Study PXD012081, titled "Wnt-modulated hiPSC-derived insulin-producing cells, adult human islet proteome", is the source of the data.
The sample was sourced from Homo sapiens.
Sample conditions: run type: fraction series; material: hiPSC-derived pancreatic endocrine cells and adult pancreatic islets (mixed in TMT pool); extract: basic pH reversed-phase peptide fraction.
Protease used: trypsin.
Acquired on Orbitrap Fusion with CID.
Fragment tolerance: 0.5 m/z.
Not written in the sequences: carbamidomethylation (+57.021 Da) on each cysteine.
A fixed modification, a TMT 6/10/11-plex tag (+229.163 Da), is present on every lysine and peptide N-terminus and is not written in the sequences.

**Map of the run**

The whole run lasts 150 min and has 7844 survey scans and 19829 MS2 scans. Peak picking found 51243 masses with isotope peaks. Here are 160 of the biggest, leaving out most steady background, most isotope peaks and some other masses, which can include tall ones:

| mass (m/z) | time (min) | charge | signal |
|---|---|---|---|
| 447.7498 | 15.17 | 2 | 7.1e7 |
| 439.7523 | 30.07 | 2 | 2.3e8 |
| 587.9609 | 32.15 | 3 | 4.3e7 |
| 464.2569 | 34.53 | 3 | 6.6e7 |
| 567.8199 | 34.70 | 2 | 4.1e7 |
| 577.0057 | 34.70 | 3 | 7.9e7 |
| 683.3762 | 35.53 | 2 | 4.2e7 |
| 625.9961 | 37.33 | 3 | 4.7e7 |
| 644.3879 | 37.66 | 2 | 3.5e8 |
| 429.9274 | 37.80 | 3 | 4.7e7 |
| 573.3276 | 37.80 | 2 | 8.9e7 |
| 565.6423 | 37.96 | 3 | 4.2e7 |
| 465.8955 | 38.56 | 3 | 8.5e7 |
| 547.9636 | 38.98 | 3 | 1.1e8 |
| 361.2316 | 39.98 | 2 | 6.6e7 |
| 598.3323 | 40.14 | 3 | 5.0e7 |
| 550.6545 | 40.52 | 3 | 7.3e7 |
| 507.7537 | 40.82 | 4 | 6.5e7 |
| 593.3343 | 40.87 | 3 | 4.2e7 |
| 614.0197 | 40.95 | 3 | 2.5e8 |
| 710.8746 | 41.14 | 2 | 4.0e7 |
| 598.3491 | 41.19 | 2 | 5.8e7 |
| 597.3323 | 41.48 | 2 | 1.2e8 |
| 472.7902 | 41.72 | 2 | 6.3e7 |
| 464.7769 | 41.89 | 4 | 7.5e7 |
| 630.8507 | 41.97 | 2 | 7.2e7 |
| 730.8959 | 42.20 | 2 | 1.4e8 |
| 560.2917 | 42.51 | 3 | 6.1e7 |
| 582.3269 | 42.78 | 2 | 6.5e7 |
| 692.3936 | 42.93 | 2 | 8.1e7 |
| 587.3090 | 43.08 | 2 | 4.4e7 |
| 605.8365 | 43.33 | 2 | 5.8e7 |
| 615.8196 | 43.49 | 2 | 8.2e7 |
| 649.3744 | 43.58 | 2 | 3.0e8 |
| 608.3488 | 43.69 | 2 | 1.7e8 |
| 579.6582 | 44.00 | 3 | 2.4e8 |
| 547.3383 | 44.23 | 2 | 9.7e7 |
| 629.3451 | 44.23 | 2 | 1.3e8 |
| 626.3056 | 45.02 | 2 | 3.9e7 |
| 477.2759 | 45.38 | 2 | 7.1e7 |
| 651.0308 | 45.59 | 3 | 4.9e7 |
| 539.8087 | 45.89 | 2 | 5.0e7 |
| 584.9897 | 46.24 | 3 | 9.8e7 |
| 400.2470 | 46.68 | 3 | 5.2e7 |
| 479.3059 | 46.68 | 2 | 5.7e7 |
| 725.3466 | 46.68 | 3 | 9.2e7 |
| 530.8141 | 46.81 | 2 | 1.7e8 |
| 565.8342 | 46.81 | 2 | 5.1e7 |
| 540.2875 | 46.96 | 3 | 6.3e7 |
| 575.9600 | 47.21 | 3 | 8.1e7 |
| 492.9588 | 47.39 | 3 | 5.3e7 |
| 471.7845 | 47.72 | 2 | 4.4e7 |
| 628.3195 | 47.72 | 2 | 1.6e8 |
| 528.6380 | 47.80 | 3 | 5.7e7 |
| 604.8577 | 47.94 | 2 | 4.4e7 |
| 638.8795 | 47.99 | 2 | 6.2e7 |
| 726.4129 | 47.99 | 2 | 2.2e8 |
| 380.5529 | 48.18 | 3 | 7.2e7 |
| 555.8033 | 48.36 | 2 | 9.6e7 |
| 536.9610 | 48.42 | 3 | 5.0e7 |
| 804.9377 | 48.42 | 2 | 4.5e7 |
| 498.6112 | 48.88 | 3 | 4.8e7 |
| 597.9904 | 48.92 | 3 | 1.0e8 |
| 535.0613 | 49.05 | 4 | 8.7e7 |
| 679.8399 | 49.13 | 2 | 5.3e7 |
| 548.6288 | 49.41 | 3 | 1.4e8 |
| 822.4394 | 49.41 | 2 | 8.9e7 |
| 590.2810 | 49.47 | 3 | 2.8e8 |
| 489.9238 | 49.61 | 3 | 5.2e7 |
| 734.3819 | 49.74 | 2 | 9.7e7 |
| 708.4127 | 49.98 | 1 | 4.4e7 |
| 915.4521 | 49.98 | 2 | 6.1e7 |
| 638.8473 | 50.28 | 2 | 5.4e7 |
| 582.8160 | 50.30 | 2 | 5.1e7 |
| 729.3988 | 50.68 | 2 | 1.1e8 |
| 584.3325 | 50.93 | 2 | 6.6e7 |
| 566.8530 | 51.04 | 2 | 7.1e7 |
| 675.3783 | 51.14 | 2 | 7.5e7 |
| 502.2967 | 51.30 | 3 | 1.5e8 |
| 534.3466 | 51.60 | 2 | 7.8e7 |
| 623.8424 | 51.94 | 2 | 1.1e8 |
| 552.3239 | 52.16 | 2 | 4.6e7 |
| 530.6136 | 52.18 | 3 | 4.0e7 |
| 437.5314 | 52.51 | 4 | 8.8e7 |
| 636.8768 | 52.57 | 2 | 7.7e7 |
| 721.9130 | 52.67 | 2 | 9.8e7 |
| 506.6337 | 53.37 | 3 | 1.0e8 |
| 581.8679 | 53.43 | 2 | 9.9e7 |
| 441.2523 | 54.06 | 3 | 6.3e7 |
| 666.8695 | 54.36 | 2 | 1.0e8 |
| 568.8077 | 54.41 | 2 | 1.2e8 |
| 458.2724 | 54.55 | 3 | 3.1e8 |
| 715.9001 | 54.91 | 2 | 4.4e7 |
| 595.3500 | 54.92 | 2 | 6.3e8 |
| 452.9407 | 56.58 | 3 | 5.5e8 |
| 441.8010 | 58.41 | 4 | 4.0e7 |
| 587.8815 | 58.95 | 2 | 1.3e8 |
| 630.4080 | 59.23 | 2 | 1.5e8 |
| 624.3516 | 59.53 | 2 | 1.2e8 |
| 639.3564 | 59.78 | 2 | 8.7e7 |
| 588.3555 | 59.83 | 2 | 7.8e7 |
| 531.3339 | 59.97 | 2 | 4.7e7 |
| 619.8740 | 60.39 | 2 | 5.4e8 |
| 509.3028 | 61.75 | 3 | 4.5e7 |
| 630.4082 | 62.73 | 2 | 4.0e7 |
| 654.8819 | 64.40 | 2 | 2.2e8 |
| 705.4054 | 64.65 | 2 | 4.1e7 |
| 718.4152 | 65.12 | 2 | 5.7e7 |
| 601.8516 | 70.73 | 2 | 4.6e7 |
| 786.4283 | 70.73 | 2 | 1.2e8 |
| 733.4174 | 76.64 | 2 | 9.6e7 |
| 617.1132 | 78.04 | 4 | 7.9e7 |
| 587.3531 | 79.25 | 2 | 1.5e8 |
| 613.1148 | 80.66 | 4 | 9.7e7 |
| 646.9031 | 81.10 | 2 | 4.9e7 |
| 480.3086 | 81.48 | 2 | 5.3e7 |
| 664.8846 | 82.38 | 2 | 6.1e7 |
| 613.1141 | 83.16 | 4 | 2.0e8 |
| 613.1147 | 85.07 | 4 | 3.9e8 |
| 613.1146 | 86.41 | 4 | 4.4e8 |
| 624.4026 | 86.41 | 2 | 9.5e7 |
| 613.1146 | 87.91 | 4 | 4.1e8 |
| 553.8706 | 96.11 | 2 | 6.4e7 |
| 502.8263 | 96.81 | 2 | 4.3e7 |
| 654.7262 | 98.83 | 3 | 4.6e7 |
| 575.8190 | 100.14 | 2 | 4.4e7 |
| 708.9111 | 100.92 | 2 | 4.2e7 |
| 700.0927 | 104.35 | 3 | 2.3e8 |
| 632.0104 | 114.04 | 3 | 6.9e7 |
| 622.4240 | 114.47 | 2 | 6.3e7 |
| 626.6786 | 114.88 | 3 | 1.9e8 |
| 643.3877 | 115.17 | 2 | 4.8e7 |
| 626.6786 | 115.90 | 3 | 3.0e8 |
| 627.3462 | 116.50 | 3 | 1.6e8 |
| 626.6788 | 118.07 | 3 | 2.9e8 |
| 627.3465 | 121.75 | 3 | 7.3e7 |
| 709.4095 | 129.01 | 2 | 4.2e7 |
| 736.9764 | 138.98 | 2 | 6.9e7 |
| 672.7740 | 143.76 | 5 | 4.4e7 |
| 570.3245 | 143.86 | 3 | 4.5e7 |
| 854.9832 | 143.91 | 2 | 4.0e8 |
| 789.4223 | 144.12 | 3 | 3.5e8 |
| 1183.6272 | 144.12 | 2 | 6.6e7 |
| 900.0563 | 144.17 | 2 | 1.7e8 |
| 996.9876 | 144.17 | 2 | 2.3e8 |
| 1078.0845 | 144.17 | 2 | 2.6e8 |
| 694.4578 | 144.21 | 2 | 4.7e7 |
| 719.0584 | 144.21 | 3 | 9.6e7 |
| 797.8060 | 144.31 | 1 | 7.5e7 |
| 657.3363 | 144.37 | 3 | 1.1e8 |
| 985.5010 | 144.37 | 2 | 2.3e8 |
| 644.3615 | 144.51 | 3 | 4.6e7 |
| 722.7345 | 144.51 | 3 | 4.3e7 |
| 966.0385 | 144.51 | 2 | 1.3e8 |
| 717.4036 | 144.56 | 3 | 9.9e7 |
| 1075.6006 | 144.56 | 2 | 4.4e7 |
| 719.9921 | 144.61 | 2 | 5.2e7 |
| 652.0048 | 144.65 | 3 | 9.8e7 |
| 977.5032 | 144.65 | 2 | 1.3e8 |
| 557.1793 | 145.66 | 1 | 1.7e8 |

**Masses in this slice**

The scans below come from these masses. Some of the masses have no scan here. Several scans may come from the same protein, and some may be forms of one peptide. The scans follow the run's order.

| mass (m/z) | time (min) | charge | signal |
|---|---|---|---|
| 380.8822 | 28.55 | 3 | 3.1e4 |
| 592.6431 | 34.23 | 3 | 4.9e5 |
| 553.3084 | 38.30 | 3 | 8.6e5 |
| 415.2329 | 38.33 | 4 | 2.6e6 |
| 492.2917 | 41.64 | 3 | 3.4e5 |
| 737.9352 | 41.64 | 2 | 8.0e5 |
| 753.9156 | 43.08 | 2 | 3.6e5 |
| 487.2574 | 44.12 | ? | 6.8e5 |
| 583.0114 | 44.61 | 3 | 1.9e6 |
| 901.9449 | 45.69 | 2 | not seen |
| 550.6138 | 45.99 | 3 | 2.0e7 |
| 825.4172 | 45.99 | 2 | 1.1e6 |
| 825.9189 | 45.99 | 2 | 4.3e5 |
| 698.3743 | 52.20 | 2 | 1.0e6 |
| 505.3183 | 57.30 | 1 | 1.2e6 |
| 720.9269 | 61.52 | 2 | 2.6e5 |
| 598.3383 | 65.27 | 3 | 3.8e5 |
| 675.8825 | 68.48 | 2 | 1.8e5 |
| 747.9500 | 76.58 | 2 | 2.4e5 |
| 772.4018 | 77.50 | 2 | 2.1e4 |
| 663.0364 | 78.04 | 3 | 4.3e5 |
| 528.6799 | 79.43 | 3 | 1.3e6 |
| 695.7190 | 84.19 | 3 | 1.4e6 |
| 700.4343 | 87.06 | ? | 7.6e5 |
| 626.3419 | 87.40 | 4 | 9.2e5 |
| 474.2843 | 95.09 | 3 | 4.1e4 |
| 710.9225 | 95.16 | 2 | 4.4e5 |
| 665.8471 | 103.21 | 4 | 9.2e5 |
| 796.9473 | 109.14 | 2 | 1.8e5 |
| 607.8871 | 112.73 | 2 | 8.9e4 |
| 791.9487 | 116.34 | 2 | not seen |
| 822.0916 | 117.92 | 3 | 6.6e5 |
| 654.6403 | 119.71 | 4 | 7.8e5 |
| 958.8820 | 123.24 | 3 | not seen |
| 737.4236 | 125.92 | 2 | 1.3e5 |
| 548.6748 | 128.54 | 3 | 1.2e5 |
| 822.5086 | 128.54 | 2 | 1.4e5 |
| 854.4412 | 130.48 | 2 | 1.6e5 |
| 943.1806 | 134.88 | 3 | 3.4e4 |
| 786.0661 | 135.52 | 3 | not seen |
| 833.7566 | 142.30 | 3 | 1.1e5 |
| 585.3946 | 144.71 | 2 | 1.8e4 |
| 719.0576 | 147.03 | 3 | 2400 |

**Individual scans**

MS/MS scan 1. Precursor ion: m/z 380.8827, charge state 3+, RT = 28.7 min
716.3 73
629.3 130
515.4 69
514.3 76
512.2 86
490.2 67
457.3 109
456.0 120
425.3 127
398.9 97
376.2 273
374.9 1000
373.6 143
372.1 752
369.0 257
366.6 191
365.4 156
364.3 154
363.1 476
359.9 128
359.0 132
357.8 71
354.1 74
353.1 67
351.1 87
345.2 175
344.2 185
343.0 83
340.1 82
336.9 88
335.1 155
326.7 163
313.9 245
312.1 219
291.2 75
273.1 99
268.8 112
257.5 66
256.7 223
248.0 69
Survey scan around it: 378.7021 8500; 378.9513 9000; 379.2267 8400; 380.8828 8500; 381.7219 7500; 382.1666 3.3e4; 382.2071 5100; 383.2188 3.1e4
Labelled peaks: 312.1 = y2 +HR | 425.3 = y3 +L | 256.7 = y4(2+) +S | 343.0 = y6(2+) +GD | 344.2 = b1 +N | 457.3 = b2 +L | 514.3 = b3 +G | 629.3 = b4 +D | 716.3 = b5 +S | 359.0 = b5(2+) | 374.9 = prec-H2O(3+)
Assignment: NLGDSLHR (confidence 0.99)
Source protein: Tuftelin (TUFT1, Q9NNX1)

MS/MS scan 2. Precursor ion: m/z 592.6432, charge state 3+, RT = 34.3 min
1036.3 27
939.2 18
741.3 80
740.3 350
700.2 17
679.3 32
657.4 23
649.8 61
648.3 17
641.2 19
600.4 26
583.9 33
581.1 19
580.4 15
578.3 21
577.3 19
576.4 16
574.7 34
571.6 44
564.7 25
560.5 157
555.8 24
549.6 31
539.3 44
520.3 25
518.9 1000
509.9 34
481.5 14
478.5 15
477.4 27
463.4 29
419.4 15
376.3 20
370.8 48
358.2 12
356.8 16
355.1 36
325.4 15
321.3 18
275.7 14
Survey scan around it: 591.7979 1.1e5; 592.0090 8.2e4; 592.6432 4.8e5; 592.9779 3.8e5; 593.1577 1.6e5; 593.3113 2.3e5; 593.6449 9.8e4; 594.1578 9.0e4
Labelled peaks: 376.3 = y1 +K | 679.3 = y4 +SES | 1036.3 = y7 +PPY | 518.9 = y7(2+) | 740.3 = b4 | 370.8 = b4(2+) | 657.4 = b9(2+) | 583.9 = b8-H2O(2+) | 741.3 = b4+i
Assignment: NHCVPPYSESK (confidence 0.99)
Source protein: Deoxynucleotidyltransferase terminal-interacting protein 2 (DNTTIP2, Q5QJE6)

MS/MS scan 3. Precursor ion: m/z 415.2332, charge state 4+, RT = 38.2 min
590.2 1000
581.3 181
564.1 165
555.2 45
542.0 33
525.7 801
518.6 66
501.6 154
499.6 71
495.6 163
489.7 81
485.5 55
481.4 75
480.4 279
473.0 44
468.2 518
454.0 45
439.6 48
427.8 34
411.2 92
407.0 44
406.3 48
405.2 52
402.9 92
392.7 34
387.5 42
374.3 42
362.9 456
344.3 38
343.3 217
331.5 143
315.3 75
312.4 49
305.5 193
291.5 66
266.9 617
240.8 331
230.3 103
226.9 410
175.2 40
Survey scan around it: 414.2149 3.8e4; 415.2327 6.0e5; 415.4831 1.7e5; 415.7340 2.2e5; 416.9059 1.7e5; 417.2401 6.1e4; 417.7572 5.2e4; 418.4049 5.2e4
Labelled peaks: 175.2 = y1 +R | 266.9 = y2(2+) +K | 331.5 = y3(2+) +E | 468.2 = y5(2+) +LC | 525.7 = y6(2+) +D | 590.2 = y7(2+) +E | 343.3 = b1 +L | 480.4 = b2 +H | 240.8 = b2(2+) | 305.5 = b3(2+) +E | 362.9 = b4(2+) +D | 564.1 = b7(2+) +LCE | 495.6 = b8(3+) +K | 315.3 = a1 | 481.4 = b2+i
Assignment: LHEDLCEKR (confidence 0.99)
Source protein: Leucine-rich repeat-containing protein 47 (LRRC47, Q8N1G4)

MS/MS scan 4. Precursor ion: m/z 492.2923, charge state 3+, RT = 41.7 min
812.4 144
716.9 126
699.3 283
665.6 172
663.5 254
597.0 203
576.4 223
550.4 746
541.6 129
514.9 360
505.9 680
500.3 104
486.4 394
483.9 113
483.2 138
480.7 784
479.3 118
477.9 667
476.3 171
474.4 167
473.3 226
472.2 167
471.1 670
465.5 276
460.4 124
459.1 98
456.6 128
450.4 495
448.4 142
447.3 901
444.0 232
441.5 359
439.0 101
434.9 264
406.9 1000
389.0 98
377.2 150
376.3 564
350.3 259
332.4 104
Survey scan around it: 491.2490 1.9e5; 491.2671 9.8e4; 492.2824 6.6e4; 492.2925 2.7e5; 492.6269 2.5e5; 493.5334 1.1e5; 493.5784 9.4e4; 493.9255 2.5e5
Labelled peaks: 376.3 = y1 +K | 447.3 = y2 +A | 576.4 = y3 +E | 663.5 = y4 +S | 332.4 = y4(2+) | 389.0 = y5(2+) +L | 500.3 = b3 +AAQ | 350.3 = b5(2+) +AQ | 406.9 = b6(2+) +L | 450.4 = b7(2+) +S | 514.9 = b8(2+) +E | 550.4 = b9(2+) +A | 441.5 = b7-H2O(2+) | 505.9 = b8-H2O(2+) | 486.4 = prec-H2O(3+) | 377.2 = y1+i | 448.4 = y2+i
Assignment: AAQAQLSEAK (confidence 0.99)
Source protein: Intraflagellar transport protein 57 homolog (IFT57, Q9NWB7)

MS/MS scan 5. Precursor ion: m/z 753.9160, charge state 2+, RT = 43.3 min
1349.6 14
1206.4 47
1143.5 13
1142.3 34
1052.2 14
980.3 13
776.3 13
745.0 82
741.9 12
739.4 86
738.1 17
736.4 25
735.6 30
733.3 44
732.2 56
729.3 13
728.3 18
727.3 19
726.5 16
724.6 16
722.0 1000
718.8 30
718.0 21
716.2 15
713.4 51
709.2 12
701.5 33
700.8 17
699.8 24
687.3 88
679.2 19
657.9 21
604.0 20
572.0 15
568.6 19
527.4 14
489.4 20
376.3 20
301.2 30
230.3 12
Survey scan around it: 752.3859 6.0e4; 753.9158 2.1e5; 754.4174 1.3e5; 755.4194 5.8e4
Labelled peaks: 376.3 = y1 +K | 489.4 = y2 +L | 1206.4 = y8 | 604.0 = y8(2+) | 301.2 = b1 +A | 745.0 = prec-H2O(2+)
Assignment: APEM[Oxidation]TNELK (confidence 0.90)
Source protein: Deoxynucleotidyltransferase terminal-interacting protein 2 (DNTTIP2, Q5QJE6)

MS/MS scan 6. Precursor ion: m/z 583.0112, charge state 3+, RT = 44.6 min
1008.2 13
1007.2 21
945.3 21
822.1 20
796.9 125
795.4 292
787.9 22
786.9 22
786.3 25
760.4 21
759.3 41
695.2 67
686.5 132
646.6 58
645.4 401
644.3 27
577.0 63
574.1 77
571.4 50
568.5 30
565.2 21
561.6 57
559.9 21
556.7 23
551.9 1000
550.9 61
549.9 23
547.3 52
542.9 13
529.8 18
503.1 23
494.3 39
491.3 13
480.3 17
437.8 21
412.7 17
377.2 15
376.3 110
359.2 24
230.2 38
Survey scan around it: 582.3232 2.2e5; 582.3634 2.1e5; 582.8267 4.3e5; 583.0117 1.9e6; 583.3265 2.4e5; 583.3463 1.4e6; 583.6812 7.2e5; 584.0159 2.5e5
Labelled peaks: 376.3 = y1 +K | 491.3 = y2 +D | 645.4 = y4 +GP | 644.3 = y8(2+) | 695.2 = y9(2+) +T | 494.3 = b5(2+) | 551.9 = b6(2+) +D | 686.5 = b9(2+) +GPD | 377.2 = y1+i | 646.6 = y4+i
Assignment: ETGKLDGPDK (confidence 0.99)
Source protein: NAD-dependent protein deacetylase sirtuin-3, mitochondrial (SIRT3, Q9NTG7)

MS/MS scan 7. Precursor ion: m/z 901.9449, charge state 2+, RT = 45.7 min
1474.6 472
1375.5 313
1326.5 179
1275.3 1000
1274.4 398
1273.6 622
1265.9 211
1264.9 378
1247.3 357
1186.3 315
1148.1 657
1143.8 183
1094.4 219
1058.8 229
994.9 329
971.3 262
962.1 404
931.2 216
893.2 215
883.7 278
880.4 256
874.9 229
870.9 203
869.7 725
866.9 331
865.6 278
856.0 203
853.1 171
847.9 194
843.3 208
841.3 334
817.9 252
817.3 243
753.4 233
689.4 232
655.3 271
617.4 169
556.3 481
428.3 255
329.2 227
Labelled peaks: 617.4 = y5 | 962.1 = y8 +ACN | 1148.1 = y10 +GE | 1247.3 = y11 +V | 1375.5 = y12 +Q | 1474.6 = y13 +V | 329.2 = b1 +V | 428.3 = b2 +V | 556.3 = b3 +Q | 655.3 = b4 +V | 841.3 = b6 +GE | 1186.3 = b9 +ACN
Assignment: VVQVGEACNPNACR (confidence 0.85)
Source protein: Filamin-B (FLNB, O75369)

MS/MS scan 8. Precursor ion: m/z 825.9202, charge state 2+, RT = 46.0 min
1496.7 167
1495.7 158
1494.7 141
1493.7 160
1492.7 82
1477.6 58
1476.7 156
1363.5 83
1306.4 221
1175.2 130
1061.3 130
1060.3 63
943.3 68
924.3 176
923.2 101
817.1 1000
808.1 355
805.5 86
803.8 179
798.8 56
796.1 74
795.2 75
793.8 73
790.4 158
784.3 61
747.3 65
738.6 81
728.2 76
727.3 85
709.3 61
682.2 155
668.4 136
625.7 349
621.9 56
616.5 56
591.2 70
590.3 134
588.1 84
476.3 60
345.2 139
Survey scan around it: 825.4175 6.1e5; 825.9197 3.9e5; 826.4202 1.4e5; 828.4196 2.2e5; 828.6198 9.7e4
Labelled peaks: 923.2 = y8 | 345.2 = b1 +D | 476.3 = b2 +M | 590.3 = b3 +N | 727.3 = b4 +H | 625.7 = b9(2+) | 682.2 = b10(2+) +I | 738.6 = b11(2+) +I | 805.5 = y7-NH3 | 709.3 = b4-H2O | 924.3 = b6-H2O
Assignment: DMNHTNSYGIIR isolated at M+1 (confidence 0.60) or DMNHTN[Deamidated]SYGIIR (confidence 0.30) or DMN[Deamidated]HTNSYGIIR (confidence 0.10)
Deamidation and a 13C precursor both add about 1 Da.
Source protein: Pre-mRNA-processing-splicing factor 8 (PRPF8, Q6P2Q9)

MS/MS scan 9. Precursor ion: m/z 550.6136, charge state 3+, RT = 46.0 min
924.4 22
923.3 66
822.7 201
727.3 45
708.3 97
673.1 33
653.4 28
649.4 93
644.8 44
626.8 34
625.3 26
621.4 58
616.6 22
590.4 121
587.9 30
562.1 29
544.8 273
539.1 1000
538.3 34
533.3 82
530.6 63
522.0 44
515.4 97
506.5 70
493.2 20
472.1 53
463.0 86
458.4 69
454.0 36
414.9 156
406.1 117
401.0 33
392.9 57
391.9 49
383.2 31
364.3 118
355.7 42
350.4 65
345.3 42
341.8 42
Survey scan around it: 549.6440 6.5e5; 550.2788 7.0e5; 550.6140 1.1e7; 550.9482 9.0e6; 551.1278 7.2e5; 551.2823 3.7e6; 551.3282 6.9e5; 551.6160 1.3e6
Labelled peaks: 458.4 = y4 | 621.4 = y5 +Y | 708.3 = y6 +S | 822.7 = y7 +N | 653.4 = y11(2+) | 345.3 = b1 +D | 590.4 = b3 +MN | 727.3 = b4 +H | 364.3 = b4(2+) | 414.9 = b5(2+) +T | 515.4 = b7(2+) +NS | 625.3 = b9(2+) +YG | 383.2 = y3-H2O | 544.8 = prec-H2O(3+)
Assignment: DMNHTNSYGIIR (confidence 0.99)
Source protein: Pre-mRNA-processing-splicing factor 8 (PRPF8, Q6P2Q9)

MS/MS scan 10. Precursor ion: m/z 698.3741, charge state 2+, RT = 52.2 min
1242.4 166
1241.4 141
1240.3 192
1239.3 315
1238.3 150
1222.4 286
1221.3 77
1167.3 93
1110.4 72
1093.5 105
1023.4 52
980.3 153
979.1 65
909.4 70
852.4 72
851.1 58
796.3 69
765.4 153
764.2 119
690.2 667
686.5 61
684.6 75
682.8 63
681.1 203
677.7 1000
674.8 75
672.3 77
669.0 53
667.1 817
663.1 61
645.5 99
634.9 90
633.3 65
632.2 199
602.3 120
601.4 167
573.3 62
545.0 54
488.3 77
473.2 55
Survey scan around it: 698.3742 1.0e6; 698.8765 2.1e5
Labelled peaks: 545.0 = y4 | 632.2 = y5 +S | 488.3 = b3 +GSN | 601.4 = b4 +L | 764.2 = b5 +Y | 851.1 = b6 +S | 573.3 = a4 | 690.2 = prec-NH3(2+) | 633.3 = y5+i
Assignment: GSNLYSQLER (confidence 0.99)
Source protein: TBC1 domain family member 19 (TBC1D19, Q8N5T2)

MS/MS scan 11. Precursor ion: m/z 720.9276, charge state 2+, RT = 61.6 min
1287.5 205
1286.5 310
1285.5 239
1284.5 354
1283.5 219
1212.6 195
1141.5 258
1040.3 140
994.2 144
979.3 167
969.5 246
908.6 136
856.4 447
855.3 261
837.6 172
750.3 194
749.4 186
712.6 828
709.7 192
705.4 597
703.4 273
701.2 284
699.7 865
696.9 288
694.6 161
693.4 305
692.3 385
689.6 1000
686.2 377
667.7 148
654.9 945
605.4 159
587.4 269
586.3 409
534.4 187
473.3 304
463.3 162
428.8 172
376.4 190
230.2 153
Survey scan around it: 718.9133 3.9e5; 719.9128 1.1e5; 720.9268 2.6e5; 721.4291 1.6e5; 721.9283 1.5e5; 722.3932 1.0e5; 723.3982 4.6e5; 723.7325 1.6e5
Labelled peaks: 376.4 = y1 +K | 463.3 = y2 +S | 534.4 = y3 +A | 605.4 = y4 +A | 692.3 = y5 +S | 855.3 = y6 +Y | 473.3 = b3 +ATA | 586.3 = b4 +L | 749.4 = b5 +Y
Assignment: ATALYSAASK (confidence 0.99)
Source protein: ATP synthase peripheral stalk subunit OSCP, mitochondrial (ATP5PO, P48047)

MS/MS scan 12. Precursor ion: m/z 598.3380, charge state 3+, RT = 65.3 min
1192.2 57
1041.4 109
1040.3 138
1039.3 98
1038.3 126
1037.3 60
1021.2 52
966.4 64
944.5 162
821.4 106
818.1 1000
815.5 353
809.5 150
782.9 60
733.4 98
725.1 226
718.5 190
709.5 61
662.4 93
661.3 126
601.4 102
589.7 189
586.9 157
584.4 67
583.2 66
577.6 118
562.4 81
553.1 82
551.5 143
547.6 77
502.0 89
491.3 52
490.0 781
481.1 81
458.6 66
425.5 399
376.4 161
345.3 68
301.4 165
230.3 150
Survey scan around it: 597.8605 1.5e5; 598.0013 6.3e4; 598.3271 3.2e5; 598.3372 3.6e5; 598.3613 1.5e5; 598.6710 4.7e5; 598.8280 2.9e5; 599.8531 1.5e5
Labelled peaks: 376.4 = y1 +K | 425.5 = y5(2+) | 490.0 = y6(2+) +E | 547.6 = y7(2+) +D | 725.1 = y10(2+) +LQN | 345.3 = b1 +D | 458.6 = b2 +L | 815.5 = b5 +QND | 944.5 = b6 +E | 709.5 = b10(2+) | 733.4 = y4-NH3 | 481.1 = y6-H2O(2+)
Assignment: DLQNDEVAFRK (confidence 0.99)
Source protein: Small ribosomal subunit protein eS1 (RPS3A, P61247)

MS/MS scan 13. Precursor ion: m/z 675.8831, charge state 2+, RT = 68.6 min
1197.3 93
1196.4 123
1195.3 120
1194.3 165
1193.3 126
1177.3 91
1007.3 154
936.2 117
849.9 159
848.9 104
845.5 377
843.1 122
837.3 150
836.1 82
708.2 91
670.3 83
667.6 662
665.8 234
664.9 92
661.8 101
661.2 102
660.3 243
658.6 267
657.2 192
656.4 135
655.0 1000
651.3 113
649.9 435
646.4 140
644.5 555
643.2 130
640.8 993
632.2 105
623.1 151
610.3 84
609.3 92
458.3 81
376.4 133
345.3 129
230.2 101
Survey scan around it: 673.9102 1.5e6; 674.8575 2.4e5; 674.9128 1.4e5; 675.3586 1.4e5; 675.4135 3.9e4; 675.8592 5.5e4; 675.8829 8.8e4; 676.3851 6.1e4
Labelled peaks: 643.2 = y5 | 609.3 = b3 +DYT | 708.2 = b4 +V | 836.1 = b5 +Q | 667.6 = prec-NH3(2+)
Assignment: DYTVQVQLR (confidence 0.50)
Source protein: E3 SUMO-protein ligase PIAS2 (PIAS2, O75928), if the peptide is right

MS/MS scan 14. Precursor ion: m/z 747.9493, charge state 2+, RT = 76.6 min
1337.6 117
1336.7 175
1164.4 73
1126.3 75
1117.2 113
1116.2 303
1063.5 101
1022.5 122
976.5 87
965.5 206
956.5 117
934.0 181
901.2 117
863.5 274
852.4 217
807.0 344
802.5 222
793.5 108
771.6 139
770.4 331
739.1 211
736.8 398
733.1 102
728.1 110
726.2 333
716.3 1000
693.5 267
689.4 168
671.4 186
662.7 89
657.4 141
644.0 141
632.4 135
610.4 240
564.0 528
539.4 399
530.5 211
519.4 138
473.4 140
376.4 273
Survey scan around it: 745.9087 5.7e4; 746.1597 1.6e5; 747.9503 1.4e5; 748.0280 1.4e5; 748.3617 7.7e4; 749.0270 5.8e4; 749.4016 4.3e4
Labelled peaks: 376.4 = y1 +K | 473.4 = y2 +P | 530.5 = y3 +G | 693.5 = y4 +Y | 863.5 = y6 +GI | 976.5 = y7 +I | 1063.5 = y8 +S | 519.4 = b3 +TTS | 632.4 = b4 +I | 689.4 = b5 +G | 802.5 = b6 +I | 965.5 = b7 +Y | 1022.5 = b8 +G | 671.4 = b5-H2O | 739.1 = prec-H2O(2+)
Assignment: TTSIGIYGPK (confidence 0.99)
Source protein: Metastasis-associated in colon cancer protein 1 (MACC1, Q6ZN28)

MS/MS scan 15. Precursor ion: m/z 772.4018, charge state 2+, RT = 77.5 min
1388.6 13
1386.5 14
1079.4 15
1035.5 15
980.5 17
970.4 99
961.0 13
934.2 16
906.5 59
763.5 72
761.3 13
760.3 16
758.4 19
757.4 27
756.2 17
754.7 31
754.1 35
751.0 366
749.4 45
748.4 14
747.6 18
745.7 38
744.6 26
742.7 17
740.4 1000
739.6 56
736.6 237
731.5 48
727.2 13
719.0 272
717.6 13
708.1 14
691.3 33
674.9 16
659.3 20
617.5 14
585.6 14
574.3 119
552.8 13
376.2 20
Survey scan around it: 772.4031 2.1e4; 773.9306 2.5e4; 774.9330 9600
Labelled peaks: 376.2 = y1 +K | 970.4 = y6 | 574.3 = b4 | 763.5 = prec-H2O(2+)
Assignment: TAGDGWFGM[Oxidation]K (confidence 0.90)
Source protein: Deoxynucleotidyltransferase terminal-interacting protein 2 (DNTTIP2, Q5QJE6)

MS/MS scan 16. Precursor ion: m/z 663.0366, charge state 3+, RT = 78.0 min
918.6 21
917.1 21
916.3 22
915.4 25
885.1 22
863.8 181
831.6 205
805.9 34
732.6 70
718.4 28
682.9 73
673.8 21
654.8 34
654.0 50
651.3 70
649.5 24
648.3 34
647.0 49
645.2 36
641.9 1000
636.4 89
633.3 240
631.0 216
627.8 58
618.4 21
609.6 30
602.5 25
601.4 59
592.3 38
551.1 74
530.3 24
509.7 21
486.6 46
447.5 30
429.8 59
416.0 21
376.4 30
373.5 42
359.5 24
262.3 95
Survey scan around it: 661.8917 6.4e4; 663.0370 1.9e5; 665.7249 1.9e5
Labelled peaks: 262.3 = y2 +SR | 551.1 = b6(2+) | 601.4 = b7(2+) +T | 732.6 = b9(2+) +YV | 863.8 = b11(2+) +M[Oxidation]D
Assignment: KSAIIETYVM[Oxidation]DSR (confidence 0.99)
Source protein: GRIP1-associated protein 1 (GRIPAP1, Q4V328)

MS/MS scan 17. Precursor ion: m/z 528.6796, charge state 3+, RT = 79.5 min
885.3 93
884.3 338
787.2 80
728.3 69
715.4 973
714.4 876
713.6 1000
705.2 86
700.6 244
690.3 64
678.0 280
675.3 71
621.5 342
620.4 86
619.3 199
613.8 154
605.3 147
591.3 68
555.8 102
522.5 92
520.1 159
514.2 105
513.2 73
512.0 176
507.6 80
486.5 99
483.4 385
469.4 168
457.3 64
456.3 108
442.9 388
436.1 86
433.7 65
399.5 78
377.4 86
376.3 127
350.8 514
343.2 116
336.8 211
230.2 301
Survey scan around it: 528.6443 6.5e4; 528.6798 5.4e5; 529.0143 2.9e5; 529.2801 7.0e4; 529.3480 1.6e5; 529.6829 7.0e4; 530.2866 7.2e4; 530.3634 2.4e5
Labelled peaks: 376.3 = y1 +K | 619.3 = y3 +GW | 690.3 = y4 +A | 884.3 = y6 +PP | 442.9 = y6(2+) | 621.5 = y7(2+) +K | 343.2 = b1 +L | 700.6 = b2 +K | 350.8 = b2(2+) | 399.5 = b3(2+) +P | 483.4 = b5(2+) +PA | 512.0 = b6(2+) +G | 605.3 = b7(2+) +W | 433.7 = y6-H2O(2+) | 620.4 = y3+i | 885.3 = y6+i
Assignment: LKPPAGWK (confidence 0.99)
Source protein: Periodic tryptophan protein 2 homolog (PWP2, Q15269)

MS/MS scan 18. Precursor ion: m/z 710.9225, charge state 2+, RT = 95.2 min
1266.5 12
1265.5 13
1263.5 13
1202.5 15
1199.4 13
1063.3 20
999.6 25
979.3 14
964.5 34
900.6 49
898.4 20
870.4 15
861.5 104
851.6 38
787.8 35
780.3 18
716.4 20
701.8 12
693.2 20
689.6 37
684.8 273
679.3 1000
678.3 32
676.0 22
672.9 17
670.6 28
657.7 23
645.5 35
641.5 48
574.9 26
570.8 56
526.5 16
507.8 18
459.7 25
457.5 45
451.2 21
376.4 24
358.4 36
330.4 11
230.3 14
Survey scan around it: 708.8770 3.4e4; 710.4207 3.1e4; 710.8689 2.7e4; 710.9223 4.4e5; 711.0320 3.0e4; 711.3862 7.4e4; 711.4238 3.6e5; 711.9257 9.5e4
Labelled peaks: 376.4 = y1 +K | 851.6 = y5 | 457.5 = b2 +QV | 641.5 = b4 +LA | 684.8 = a5
Assignment: QVLAAWM[Oxidation]K (confidence 0.90)
Source protein: 5'-nucleotidase domain-containing protein 2 (NT5DC2, Q9H857)

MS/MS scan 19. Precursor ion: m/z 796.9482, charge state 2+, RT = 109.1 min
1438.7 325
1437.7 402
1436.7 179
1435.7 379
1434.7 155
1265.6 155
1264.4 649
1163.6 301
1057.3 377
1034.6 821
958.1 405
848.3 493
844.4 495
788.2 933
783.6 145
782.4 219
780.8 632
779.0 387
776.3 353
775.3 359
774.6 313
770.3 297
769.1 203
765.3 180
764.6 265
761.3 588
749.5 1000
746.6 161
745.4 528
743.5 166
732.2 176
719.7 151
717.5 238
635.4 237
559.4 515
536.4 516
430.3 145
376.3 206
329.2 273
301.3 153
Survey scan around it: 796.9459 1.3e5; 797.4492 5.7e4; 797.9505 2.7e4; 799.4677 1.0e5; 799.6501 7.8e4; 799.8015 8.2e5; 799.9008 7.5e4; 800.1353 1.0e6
Labelled peaks: 376.3 = y1 +K | 536.4 = y2 +C | 635.4 = y3 +V | 749.5 = y4 +N | 848.3 = y5 +V | 1034.6 = y6 +W | 1163.6 = y7 +E | 1264.4 = y8 +T | 329.2 = b1 +V | 430.3 = b2 +T | 559.4 = b3 +E | 745.4 = b4 +W | 844.4 = b5 +V | 301.3 = a1 | 717.5 = a4 | 788.2 = prec-H2O(2+) | 1265.6 = y8+i
Assignment: VTEWVNVCK (confidence 0.99)
Source protein: Protein Wnt-10b (WNT10B, O00744)

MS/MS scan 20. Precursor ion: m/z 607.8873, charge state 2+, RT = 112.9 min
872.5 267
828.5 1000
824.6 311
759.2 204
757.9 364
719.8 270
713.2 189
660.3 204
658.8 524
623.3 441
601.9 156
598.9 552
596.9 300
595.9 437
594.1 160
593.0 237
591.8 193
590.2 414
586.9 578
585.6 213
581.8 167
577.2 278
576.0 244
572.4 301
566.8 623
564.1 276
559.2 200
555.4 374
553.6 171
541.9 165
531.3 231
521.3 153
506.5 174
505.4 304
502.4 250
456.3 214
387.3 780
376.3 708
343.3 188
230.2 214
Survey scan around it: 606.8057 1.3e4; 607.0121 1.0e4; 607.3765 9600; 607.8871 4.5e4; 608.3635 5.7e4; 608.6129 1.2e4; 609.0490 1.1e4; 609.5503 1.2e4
Labelled peaks: 387.3 = y3 +LVR | 660.3 = y6 +GTN[Deamidated] | 872.5 = y8 +LV | 343.3 = b1 +I | 456.3 = b2 +L | 555.4 = b3 +V | 828.5 = b6 +GTN[Deamidated] | 598.9 = prec-H2O(2+)
Assignment: ILVGTN[Deamidated]LVR (confidence 0.98)
Source protein: Vacuolar protein sorting-associated protein 35 (VPS35, Q96QK1)

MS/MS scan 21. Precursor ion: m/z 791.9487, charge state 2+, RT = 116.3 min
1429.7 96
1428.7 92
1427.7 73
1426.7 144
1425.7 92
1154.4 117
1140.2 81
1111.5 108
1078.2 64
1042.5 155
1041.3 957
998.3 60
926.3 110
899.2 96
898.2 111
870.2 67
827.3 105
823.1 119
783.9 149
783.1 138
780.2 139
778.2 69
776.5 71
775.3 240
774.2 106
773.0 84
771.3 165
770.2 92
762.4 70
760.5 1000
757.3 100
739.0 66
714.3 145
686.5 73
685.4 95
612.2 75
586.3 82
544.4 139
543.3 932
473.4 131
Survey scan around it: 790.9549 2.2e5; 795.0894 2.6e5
Labelled peaks: 898.2 = y7 | 685.4 = b4 | 612.2 = b9(2+) | 543.3 = y4-H2O | 783.1 = prec-H2O(2+) | 544.4 = y4-H2O+i
Assignment: TILQHLSEAWR (confidence 0.60)
Source protein: Pre-mRNA-processing-splicing factor 8 (PRPF8, Q6P2Q9), if the peptide is right

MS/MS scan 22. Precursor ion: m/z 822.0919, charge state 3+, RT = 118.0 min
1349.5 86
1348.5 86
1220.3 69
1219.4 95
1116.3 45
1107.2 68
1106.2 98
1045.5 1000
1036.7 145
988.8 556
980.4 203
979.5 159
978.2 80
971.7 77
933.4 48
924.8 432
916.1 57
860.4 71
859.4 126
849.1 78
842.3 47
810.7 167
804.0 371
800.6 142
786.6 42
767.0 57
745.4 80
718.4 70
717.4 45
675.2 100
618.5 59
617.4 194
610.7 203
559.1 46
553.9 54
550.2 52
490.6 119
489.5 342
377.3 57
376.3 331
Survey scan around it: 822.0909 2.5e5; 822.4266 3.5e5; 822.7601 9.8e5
Labelled peaks: 376.3 = y1 +K | 617.4 = y3 +QL | 745.4 = y4 +Q | 859.4 = y5 +N | 1116.3 = y7 +QE | 718.4 = b4 | 978.2 = b6 +ME | 1106.2 = b7 +Q | 1219.4 = b8 +L | 610.7 = b8(2+) | 1348.5 = b9 +E | 675.2 = b9(2+) | 924.8 = b13(2+) | 988.8 = b14(2+) +Q | 1045.5 = b15(2+) +L | 842.3 = y5-NH3 | 979.5 = b14-H2O(2+) | 489.5 = y2 or b6(2+) | 377.3 = y1+i | 618.5 = y3+i | 1107.2 = b7+i | 1220.3 = b8+i | 1349.5 = b9+i
Assignment: LCSQMEQLEQENQQLK (confidence 0.99)
Source protein: GRIP1-associated protein 1 (GRIPAP1, Q4V328)

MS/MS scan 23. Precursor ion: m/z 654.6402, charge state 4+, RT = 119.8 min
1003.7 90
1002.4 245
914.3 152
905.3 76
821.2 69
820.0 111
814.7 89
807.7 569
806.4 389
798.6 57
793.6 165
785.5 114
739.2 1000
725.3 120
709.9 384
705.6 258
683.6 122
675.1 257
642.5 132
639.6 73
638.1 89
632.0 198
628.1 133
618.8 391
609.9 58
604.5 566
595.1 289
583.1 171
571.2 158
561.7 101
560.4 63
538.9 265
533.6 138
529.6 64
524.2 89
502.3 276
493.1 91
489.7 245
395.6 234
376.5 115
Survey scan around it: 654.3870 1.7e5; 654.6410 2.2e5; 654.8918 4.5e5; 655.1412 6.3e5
Labelled peaks: 376.5 = y1 +K | 489.7 = y2 +I | 604.5 = y3 +D | 705.6 = y4 +T | 806.4 = y5 +T | 914.3 = y14(2+) | 395.6 = b3(2+) +SKD | 533.6 = b5(2+) +YI | 583.1 = b6(2+) +V | 618.8 = b7(2+) +A | 675.1 = b8(2+) +L | 739.2 = b9(2+) +Q | 807.7 = b10(2+) +H | 538.9 = b10(3+) | 638.1 = b13(3+) +PVT | 709.9 = b15(3+) +TD | 905.3 = y14-H2O(2+) | 798.6 = b10-H2O(2+)
Assignment: SKDYIVALQHPVTTDIK (confidence 0.99)
Source protein: Bifunctional UDP-N-acetylglucosamine 2-epimerase/N-acetylmannosamine kinase (GNE, Q9Y223)

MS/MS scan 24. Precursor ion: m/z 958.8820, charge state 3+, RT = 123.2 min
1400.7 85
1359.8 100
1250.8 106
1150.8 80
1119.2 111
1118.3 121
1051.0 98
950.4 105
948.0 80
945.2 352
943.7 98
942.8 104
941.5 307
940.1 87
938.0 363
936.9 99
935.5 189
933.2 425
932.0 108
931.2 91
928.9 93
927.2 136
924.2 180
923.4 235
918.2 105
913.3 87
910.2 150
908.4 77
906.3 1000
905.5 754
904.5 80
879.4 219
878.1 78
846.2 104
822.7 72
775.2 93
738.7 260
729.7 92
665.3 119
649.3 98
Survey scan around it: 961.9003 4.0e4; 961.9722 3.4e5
Labelled peaks: 775.2 = y5 | 846.2 = y6 +A | 1118.3 = y9 +GSQ | 822.7 = b11(2+) | 879.4 = b12(2+) +I | 1150.8 = b18(2+)
Assignment: NLKEQGVTFPAIGSQAAEQAK (confidence 0.90)
Source protein: Signal transducing adapter molecule 1 (STAM, Q92783)

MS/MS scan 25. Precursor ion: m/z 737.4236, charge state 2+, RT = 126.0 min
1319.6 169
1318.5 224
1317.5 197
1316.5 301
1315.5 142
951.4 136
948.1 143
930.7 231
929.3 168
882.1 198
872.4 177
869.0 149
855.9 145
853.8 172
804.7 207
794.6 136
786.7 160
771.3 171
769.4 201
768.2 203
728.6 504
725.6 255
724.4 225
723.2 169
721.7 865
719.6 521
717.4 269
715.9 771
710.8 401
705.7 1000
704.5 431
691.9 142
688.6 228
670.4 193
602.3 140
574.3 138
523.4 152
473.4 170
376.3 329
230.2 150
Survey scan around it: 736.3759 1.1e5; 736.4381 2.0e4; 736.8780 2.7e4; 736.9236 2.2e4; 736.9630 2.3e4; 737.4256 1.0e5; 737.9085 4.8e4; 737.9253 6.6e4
Labelled peaks: 376.3 = y1 +K | 523.4 = y2 +F | 670.4 = y3 +F | 771.3 = y4 +T | 872.4 = y5 +T | 602.3 = b4 | 804.7 = b6 +TT | 951.4 = b7 +F | 728.6 = prec-H2O(2+)
Assignment: DSGLTTFFK (confidence 0.99)
Source protein: UL16-binding protein 3 (ULBP3, Q9BZM4)

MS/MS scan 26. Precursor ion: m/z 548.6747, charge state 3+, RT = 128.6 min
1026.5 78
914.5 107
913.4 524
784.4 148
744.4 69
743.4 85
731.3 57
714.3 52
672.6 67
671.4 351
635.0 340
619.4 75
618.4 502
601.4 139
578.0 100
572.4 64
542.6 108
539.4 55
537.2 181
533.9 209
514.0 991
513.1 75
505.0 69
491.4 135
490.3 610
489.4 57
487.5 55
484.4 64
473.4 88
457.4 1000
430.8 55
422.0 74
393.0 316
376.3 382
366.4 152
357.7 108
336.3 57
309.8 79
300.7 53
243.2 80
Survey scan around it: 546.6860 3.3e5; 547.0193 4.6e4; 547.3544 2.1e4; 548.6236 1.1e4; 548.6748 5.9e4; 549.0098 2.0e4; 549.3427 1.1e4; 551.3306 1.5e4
Labelled peaks: 376.3 = y1 +K | 490.3 = y2 +N | 618.4 = y3 +Q | 309.8 = y3(2+) | 731.3 = y4 +L | 366.4 = y4(2+) | 430.8 = y5(2+) +E | 487.5 = y6(2+) +L | 537.2 = y7(2+) +V | 671.4 = b5 | 336.3 = b5(2+) | 784.4 = b6 +L | 393.0 = b6(2+) | 913.4 = b7 +E | 457.4 = b7(2+) | 1026.5 = b8 +L | 514.0 = b8(2+) | 578.0 = b9(2+) +Q | 635.0 = b10(2+) +N | 601.4 = y3-NH3 | 505.0 = b8-H2O(2+) | 473.4 = a3 or y2-NH3 | 542.6 = prec-H2O(3+) | 491.4 = y2+i | 619.4 = y3+i | 914.5 = b7+i
Assignment: TGLAVLELQNK (confidence 0.99)
Source protein: Protein strawberry notch homolog 1 (SBNO1, A3KN83)

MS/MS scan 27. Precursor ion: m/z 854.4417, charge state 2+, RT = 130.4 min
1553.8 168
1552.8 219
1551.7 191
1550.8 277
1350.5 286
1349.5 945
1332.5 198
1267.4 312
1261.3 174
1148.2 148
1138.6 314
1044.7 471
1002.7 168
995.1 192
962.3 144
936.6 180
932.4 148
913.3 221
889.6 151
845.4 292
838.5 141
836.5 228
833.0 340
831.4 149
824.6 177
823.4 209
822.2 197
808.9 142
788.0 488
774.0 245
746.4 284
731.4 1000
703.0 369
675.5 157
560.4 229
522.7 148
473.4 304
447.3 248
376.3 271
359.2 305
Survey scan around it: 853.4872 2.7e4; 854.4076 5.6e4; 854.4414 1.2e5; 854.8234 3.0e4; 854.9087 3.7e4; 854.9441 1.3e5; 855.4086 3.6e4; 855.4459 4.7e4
Labelled peaks: 376.3 = y1 +K | 447.3 = y2 +A | 560.4 = y3 +L | 746.4 = y4 +W | 932.4 = y5 +W | 1349.5 = y8 +PCC | 675.5 = y8(2+) | 359.2 = b1 +E | 962.3 = b5 | 1148.2 = b6 +W | 1261.3 = b7 +L | 1332.5 = b8 +A | 845.4 = prec-H2O(2+) | 1350.5 = y8+i
Assignment: EPCCWWLAK (confidence 0.99)
Source protein: Fragile X messenger ribonucleoprotein 1 (FMR1, Q06787)

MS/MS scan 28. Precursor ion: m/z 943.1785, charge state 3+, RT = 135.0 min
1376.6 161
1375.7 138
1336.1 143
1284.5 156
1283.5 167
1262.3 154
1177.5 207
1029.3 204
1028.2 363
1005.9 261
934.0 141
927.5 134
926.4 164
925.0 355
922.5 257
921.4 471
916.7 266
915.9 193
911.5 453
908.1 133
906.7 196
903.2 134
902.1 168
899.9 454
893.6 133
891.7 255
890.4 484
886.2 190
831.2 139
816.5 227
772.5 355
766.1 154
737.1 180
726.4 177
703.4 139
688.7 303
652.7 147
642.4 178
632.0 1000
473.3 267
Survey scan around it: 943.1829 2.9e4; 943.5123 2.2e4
Labelled peaks: 473.3 = y2 +PK | 703.4 = y4 +TE | 816.5 = y5 +L | 1283.5 = y10 | 642.4 = y10(2+) | 726.4 = y12(2+) +PA | 632.0 = b9(2+) | 1375.7 = b10 +L | 688.7 = b10(2+) | 737.1 = b11(2+) +P | 772.5 = b12(2+) +A | 899.9 = b15(2+) +PSA | 1005.9 = b17(2+) +PD | 1177.5 = b20(2+) +LTE | 921.4 = a6 | 1284.5 = y10+i
Assignment: YRSEALPTDLPAPSAPDLTEPK isolated at M+1 (confidence 0.85)
Source protein: Glucosidase 2 subunit beta (PRKCSH, P14314)

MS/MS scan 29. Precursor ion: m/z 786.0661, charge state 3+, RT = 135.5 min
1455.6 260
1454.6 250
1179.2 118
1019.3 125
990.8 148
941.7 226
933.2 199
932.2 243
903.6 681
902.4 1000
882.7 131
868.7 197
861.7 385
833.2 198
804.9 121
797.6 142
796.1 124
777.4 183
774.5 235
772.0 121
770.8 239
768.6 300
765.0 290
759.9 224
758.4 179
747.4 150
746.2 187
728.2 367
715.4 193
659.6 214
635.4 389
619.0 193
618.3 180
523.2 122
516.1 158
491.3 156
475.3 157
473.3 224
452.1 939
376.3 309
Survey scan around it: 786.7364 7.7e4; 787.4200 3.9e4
Labelled peaks: 376.3 = y1 +K | 475.3 = y2 +V | 635.4 = y3 +C | 902.4 = y6 +PGL | 452.1 = y6(2+) | 516.1 = y7(2+) +Q | 491.3 = b3 +SSS | 746.2 = b6 +PAS | 1454.6 = b11 | 728.2 = b11(2+) | 804.9 = b13(2+) +PG | 861.7 = b14(2+) +L | 941.7 = b15(2+) +C | 990.8 = b16(2+) +V | 618.3 = y3-NH3 | 473.3 = b3-H2O | 1455.6 = b11+i
Assignment: SSSPASWSCFQPGLCVK (confidence 0.99)
Source protein: Protocadherin gamma-B4 (PCDHGB4, Q9UN71)

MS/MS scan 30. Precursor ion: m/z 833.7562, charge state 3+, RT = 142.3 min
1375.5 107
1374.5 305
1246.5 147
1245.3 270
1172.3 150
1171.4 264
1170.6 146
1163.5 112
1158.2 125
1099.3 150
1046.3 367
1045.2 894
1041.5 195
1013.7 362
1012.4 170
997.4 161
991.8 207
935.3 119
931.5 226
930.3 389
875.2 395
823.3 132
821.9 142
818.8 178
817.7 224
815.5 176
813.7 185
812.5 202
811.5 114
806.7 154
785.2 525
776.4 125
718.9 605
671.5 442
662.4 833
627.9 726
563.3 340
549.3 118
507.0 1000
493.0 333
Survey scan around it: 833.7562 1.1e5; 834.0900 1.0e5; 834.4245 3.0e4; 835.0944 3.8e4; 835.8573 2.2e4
Labelled peaks: 930.3 = y8 | 1045.2 = y9 +N[Deamidated] | 1245.3 = y11 +SI | 1374.5 = y12 +E | 875.2 = b6 | 1012.4 = b7 +H | 507.0 = b7(2+) | 563.3 = b8(2+) +I | 627.9 = b9(2+) +E | 671.5 = b10(2+) +S | 785.2 = b12(2+) +IN[Deamidated] | 935.3 = b15(2+) +GEN | 991.8 = b16(2+) +I | 1041.5 = b17(2+) +V | 1163.5 = b19(2+) +GW | 718.9 = b11-H2O(2+) | 776.4 = b12-H2O(2+) | 1046.3 = y9+i | 1246.5 = y11+i | 1375.5 = y12+i
Assignment: TICVGDHIESIN[Deamidated]GENIVGWR (confidence 0.90) or TICVGDHIESINGEN[Deamidated]IVGWR (confidence 0.05)
The fragments leave the site open.
Source protein: PDZ domain-containing protein GIPC2 (GIPC2, Q8TF65)

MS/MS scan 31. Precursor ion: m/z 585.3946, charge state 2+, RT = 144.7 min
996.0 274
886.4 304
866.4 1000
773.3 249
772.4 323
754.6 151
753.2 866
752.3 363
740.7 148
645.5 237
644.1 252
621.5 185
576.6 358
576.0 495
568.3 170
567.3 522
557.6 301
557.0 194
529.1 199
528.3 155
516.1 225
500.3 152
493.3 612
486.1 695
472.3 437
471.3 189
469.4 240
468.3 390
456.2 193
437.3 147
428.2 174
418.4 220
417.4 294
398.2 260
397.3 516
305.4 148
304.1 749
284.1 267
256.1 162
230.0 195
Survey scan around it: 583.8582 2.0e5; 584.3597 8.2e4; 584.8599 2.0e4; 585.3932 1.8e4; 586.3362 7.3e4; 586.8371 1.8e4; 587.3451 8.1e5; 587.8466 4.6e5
Labelled peaks: none made
Assignment: no peptide assigned

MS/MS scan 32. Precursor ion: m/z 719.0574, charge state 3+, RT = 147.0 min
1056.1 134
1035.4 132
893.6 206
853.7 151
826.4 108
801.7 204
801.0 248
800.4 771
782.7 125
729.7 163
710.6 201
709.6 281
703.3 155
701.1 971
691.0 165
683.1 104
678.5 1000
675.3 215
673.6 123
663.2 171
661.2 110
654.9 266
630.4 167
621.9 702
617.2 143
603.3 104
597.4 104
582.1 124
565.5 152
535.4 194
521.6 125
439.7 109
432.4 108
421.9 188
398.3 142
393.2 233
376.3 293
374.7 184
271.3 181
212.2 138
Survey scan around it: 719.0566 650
Labelled peaks: none made
Assignment: no confident match

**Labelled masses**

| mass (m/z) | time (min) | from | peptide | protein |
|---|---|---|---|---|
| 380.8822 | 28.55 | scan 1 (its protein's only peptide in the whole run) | NLGDSLHR | TUFT1 (rests on one peptide) |
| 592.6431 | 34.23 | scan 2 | NHCVPPYSESK | DNTTIP2 |
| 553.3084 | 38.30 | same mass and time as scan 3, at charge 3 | LHEDLCEKR | LRRC47 |
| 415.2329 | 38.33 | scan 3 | LHEDLCEKR | LRRC47 |
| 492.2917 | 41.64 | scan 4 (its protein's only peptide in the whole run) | AAQAQLSEAK | IFT57 (rests on one peptide) |
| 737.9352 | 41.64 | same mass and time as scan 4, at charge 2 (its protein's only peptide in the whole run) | AAQAQLSEAK | IFT57 (rests on one peptide) |
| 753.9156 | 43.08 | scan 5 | APEM[Oxidation]TNELK | DNTTIP2 |
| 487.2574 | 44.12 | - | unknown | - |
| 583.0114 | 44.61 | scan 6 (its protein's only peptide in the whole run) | ETGKLDGPDK | SIRT3 (rests on one peptide) |
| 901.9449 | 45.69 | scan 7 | VVQVGEACNPNACR | FLNB |
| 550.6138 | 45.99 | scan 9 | DMNHTNSYGIIR | PRPF8 |
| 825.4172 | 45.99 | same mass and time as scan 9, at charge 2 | DMNHTNSYGIIR | PRPF8 |
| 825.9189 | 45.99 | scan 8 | DMNHTNSYGIIR isolated at M+1 (uncertain) | PRPF8 |
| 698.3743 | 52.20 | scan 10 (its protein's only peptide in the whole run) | GSNLYSQLER | TBC1D19 (rests on one peptide) |
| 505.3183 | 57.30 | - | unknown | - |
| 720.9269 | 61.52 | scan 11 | ATALYSAASK | ATP5PO |
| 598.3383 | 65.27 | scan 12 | DLQNDEVAFRK | RPS3A |
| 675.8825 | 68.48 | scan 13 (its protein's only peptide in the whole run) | DYTVQVQLR (uncertain) | PIAS2, if the peptide is right (rests on one peptide) |
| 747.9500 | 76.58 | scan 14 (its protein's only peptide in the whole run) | TTSIGIYGPK | MACC1 (rests on one peptide) |
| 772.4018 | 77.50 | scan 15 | TAGDGWFGM[Oxidation]K | DNTTIP2 |
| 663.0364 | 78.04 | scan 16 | KSAIIETYVM[Oxidation]DSR | GRIPAP1 |
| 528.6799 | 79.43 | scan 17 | LKPPAGWK | PWP2 |
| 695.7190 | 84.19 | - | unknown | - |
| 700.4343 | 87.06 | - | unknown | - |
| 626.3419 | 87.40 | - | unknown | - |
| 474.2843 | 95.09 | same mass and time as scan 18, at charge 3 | QVLAAWM[Oxidation]K | NT5DC2 |
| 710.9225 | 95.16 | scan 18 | QVLAAWM[Oxidation]K | NT5DC2 |
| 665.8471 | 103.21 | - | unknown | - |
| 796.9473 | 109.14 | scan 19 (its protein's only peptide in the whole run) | VTEWVNVCK | WNT10B (rests on one peptide) |
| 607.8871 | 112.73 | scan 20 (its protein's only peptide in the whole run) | ILVGTN[Deamidated]LVR | VPS35 (rests on one peptide) |
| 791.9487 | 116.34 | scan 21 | TILQHLSEAWR (uncertain) | PRPF8, if the peptide is right |
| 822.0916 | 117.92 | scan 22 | LCSQMEQLEQENQQLK | GRIPAP1 |
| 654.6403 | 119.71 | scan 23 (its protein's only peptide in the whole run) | SKDYIVALQHPVTTDIK | GNE (rests on one peptide) |
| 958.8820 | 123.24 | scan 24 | NLKEQGVTFPAIGSQAAEQAK | STAM |
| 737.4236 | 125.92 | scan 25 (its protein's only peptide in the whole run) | DSGLTTFFK | ULBP3 (rests on one peptide) |
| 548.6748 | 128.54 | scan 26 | TGLAVLELQNK | SBNO1 |
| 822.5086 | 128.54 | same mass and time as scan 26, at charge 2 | TGLAVLELQNK | SBNO1 |
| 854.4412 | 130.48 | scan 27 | EPCCWWLAK | FMR1 |
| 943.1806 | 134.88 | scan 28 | YRSEALPTDLPAPSAPDLTEPK isolated at M+1 | PRKCSH |
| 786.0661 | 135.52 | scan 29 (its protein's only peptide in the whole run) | SSSPASWSCFQPGLCVK | PCDHGB4 (rests on one peptide) |
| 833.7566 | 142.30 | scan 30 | TICVGDHIESIN[Deamidated]GENIVGWR (site uncertain) | GIPC2 |
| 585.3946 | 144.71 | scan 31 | unknown | - |
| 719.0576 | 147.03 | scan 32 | unknown | - |

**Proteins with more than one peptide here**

- Scans 2, 5 and 15: 3 peptides of Deoxynucleotidyltransferase terminal-interacting protein 2 (DNTTIP2, Q5QJE6). These scans cover residues 616-626 and 640-658 of its 756 residues.
- Scans 16 and 22: 2 peptides of GRIP1-associated protein 1 (GRIPAP1, Q4V328). These scans cover residues 103-118 and 746-758 of its 841 residues.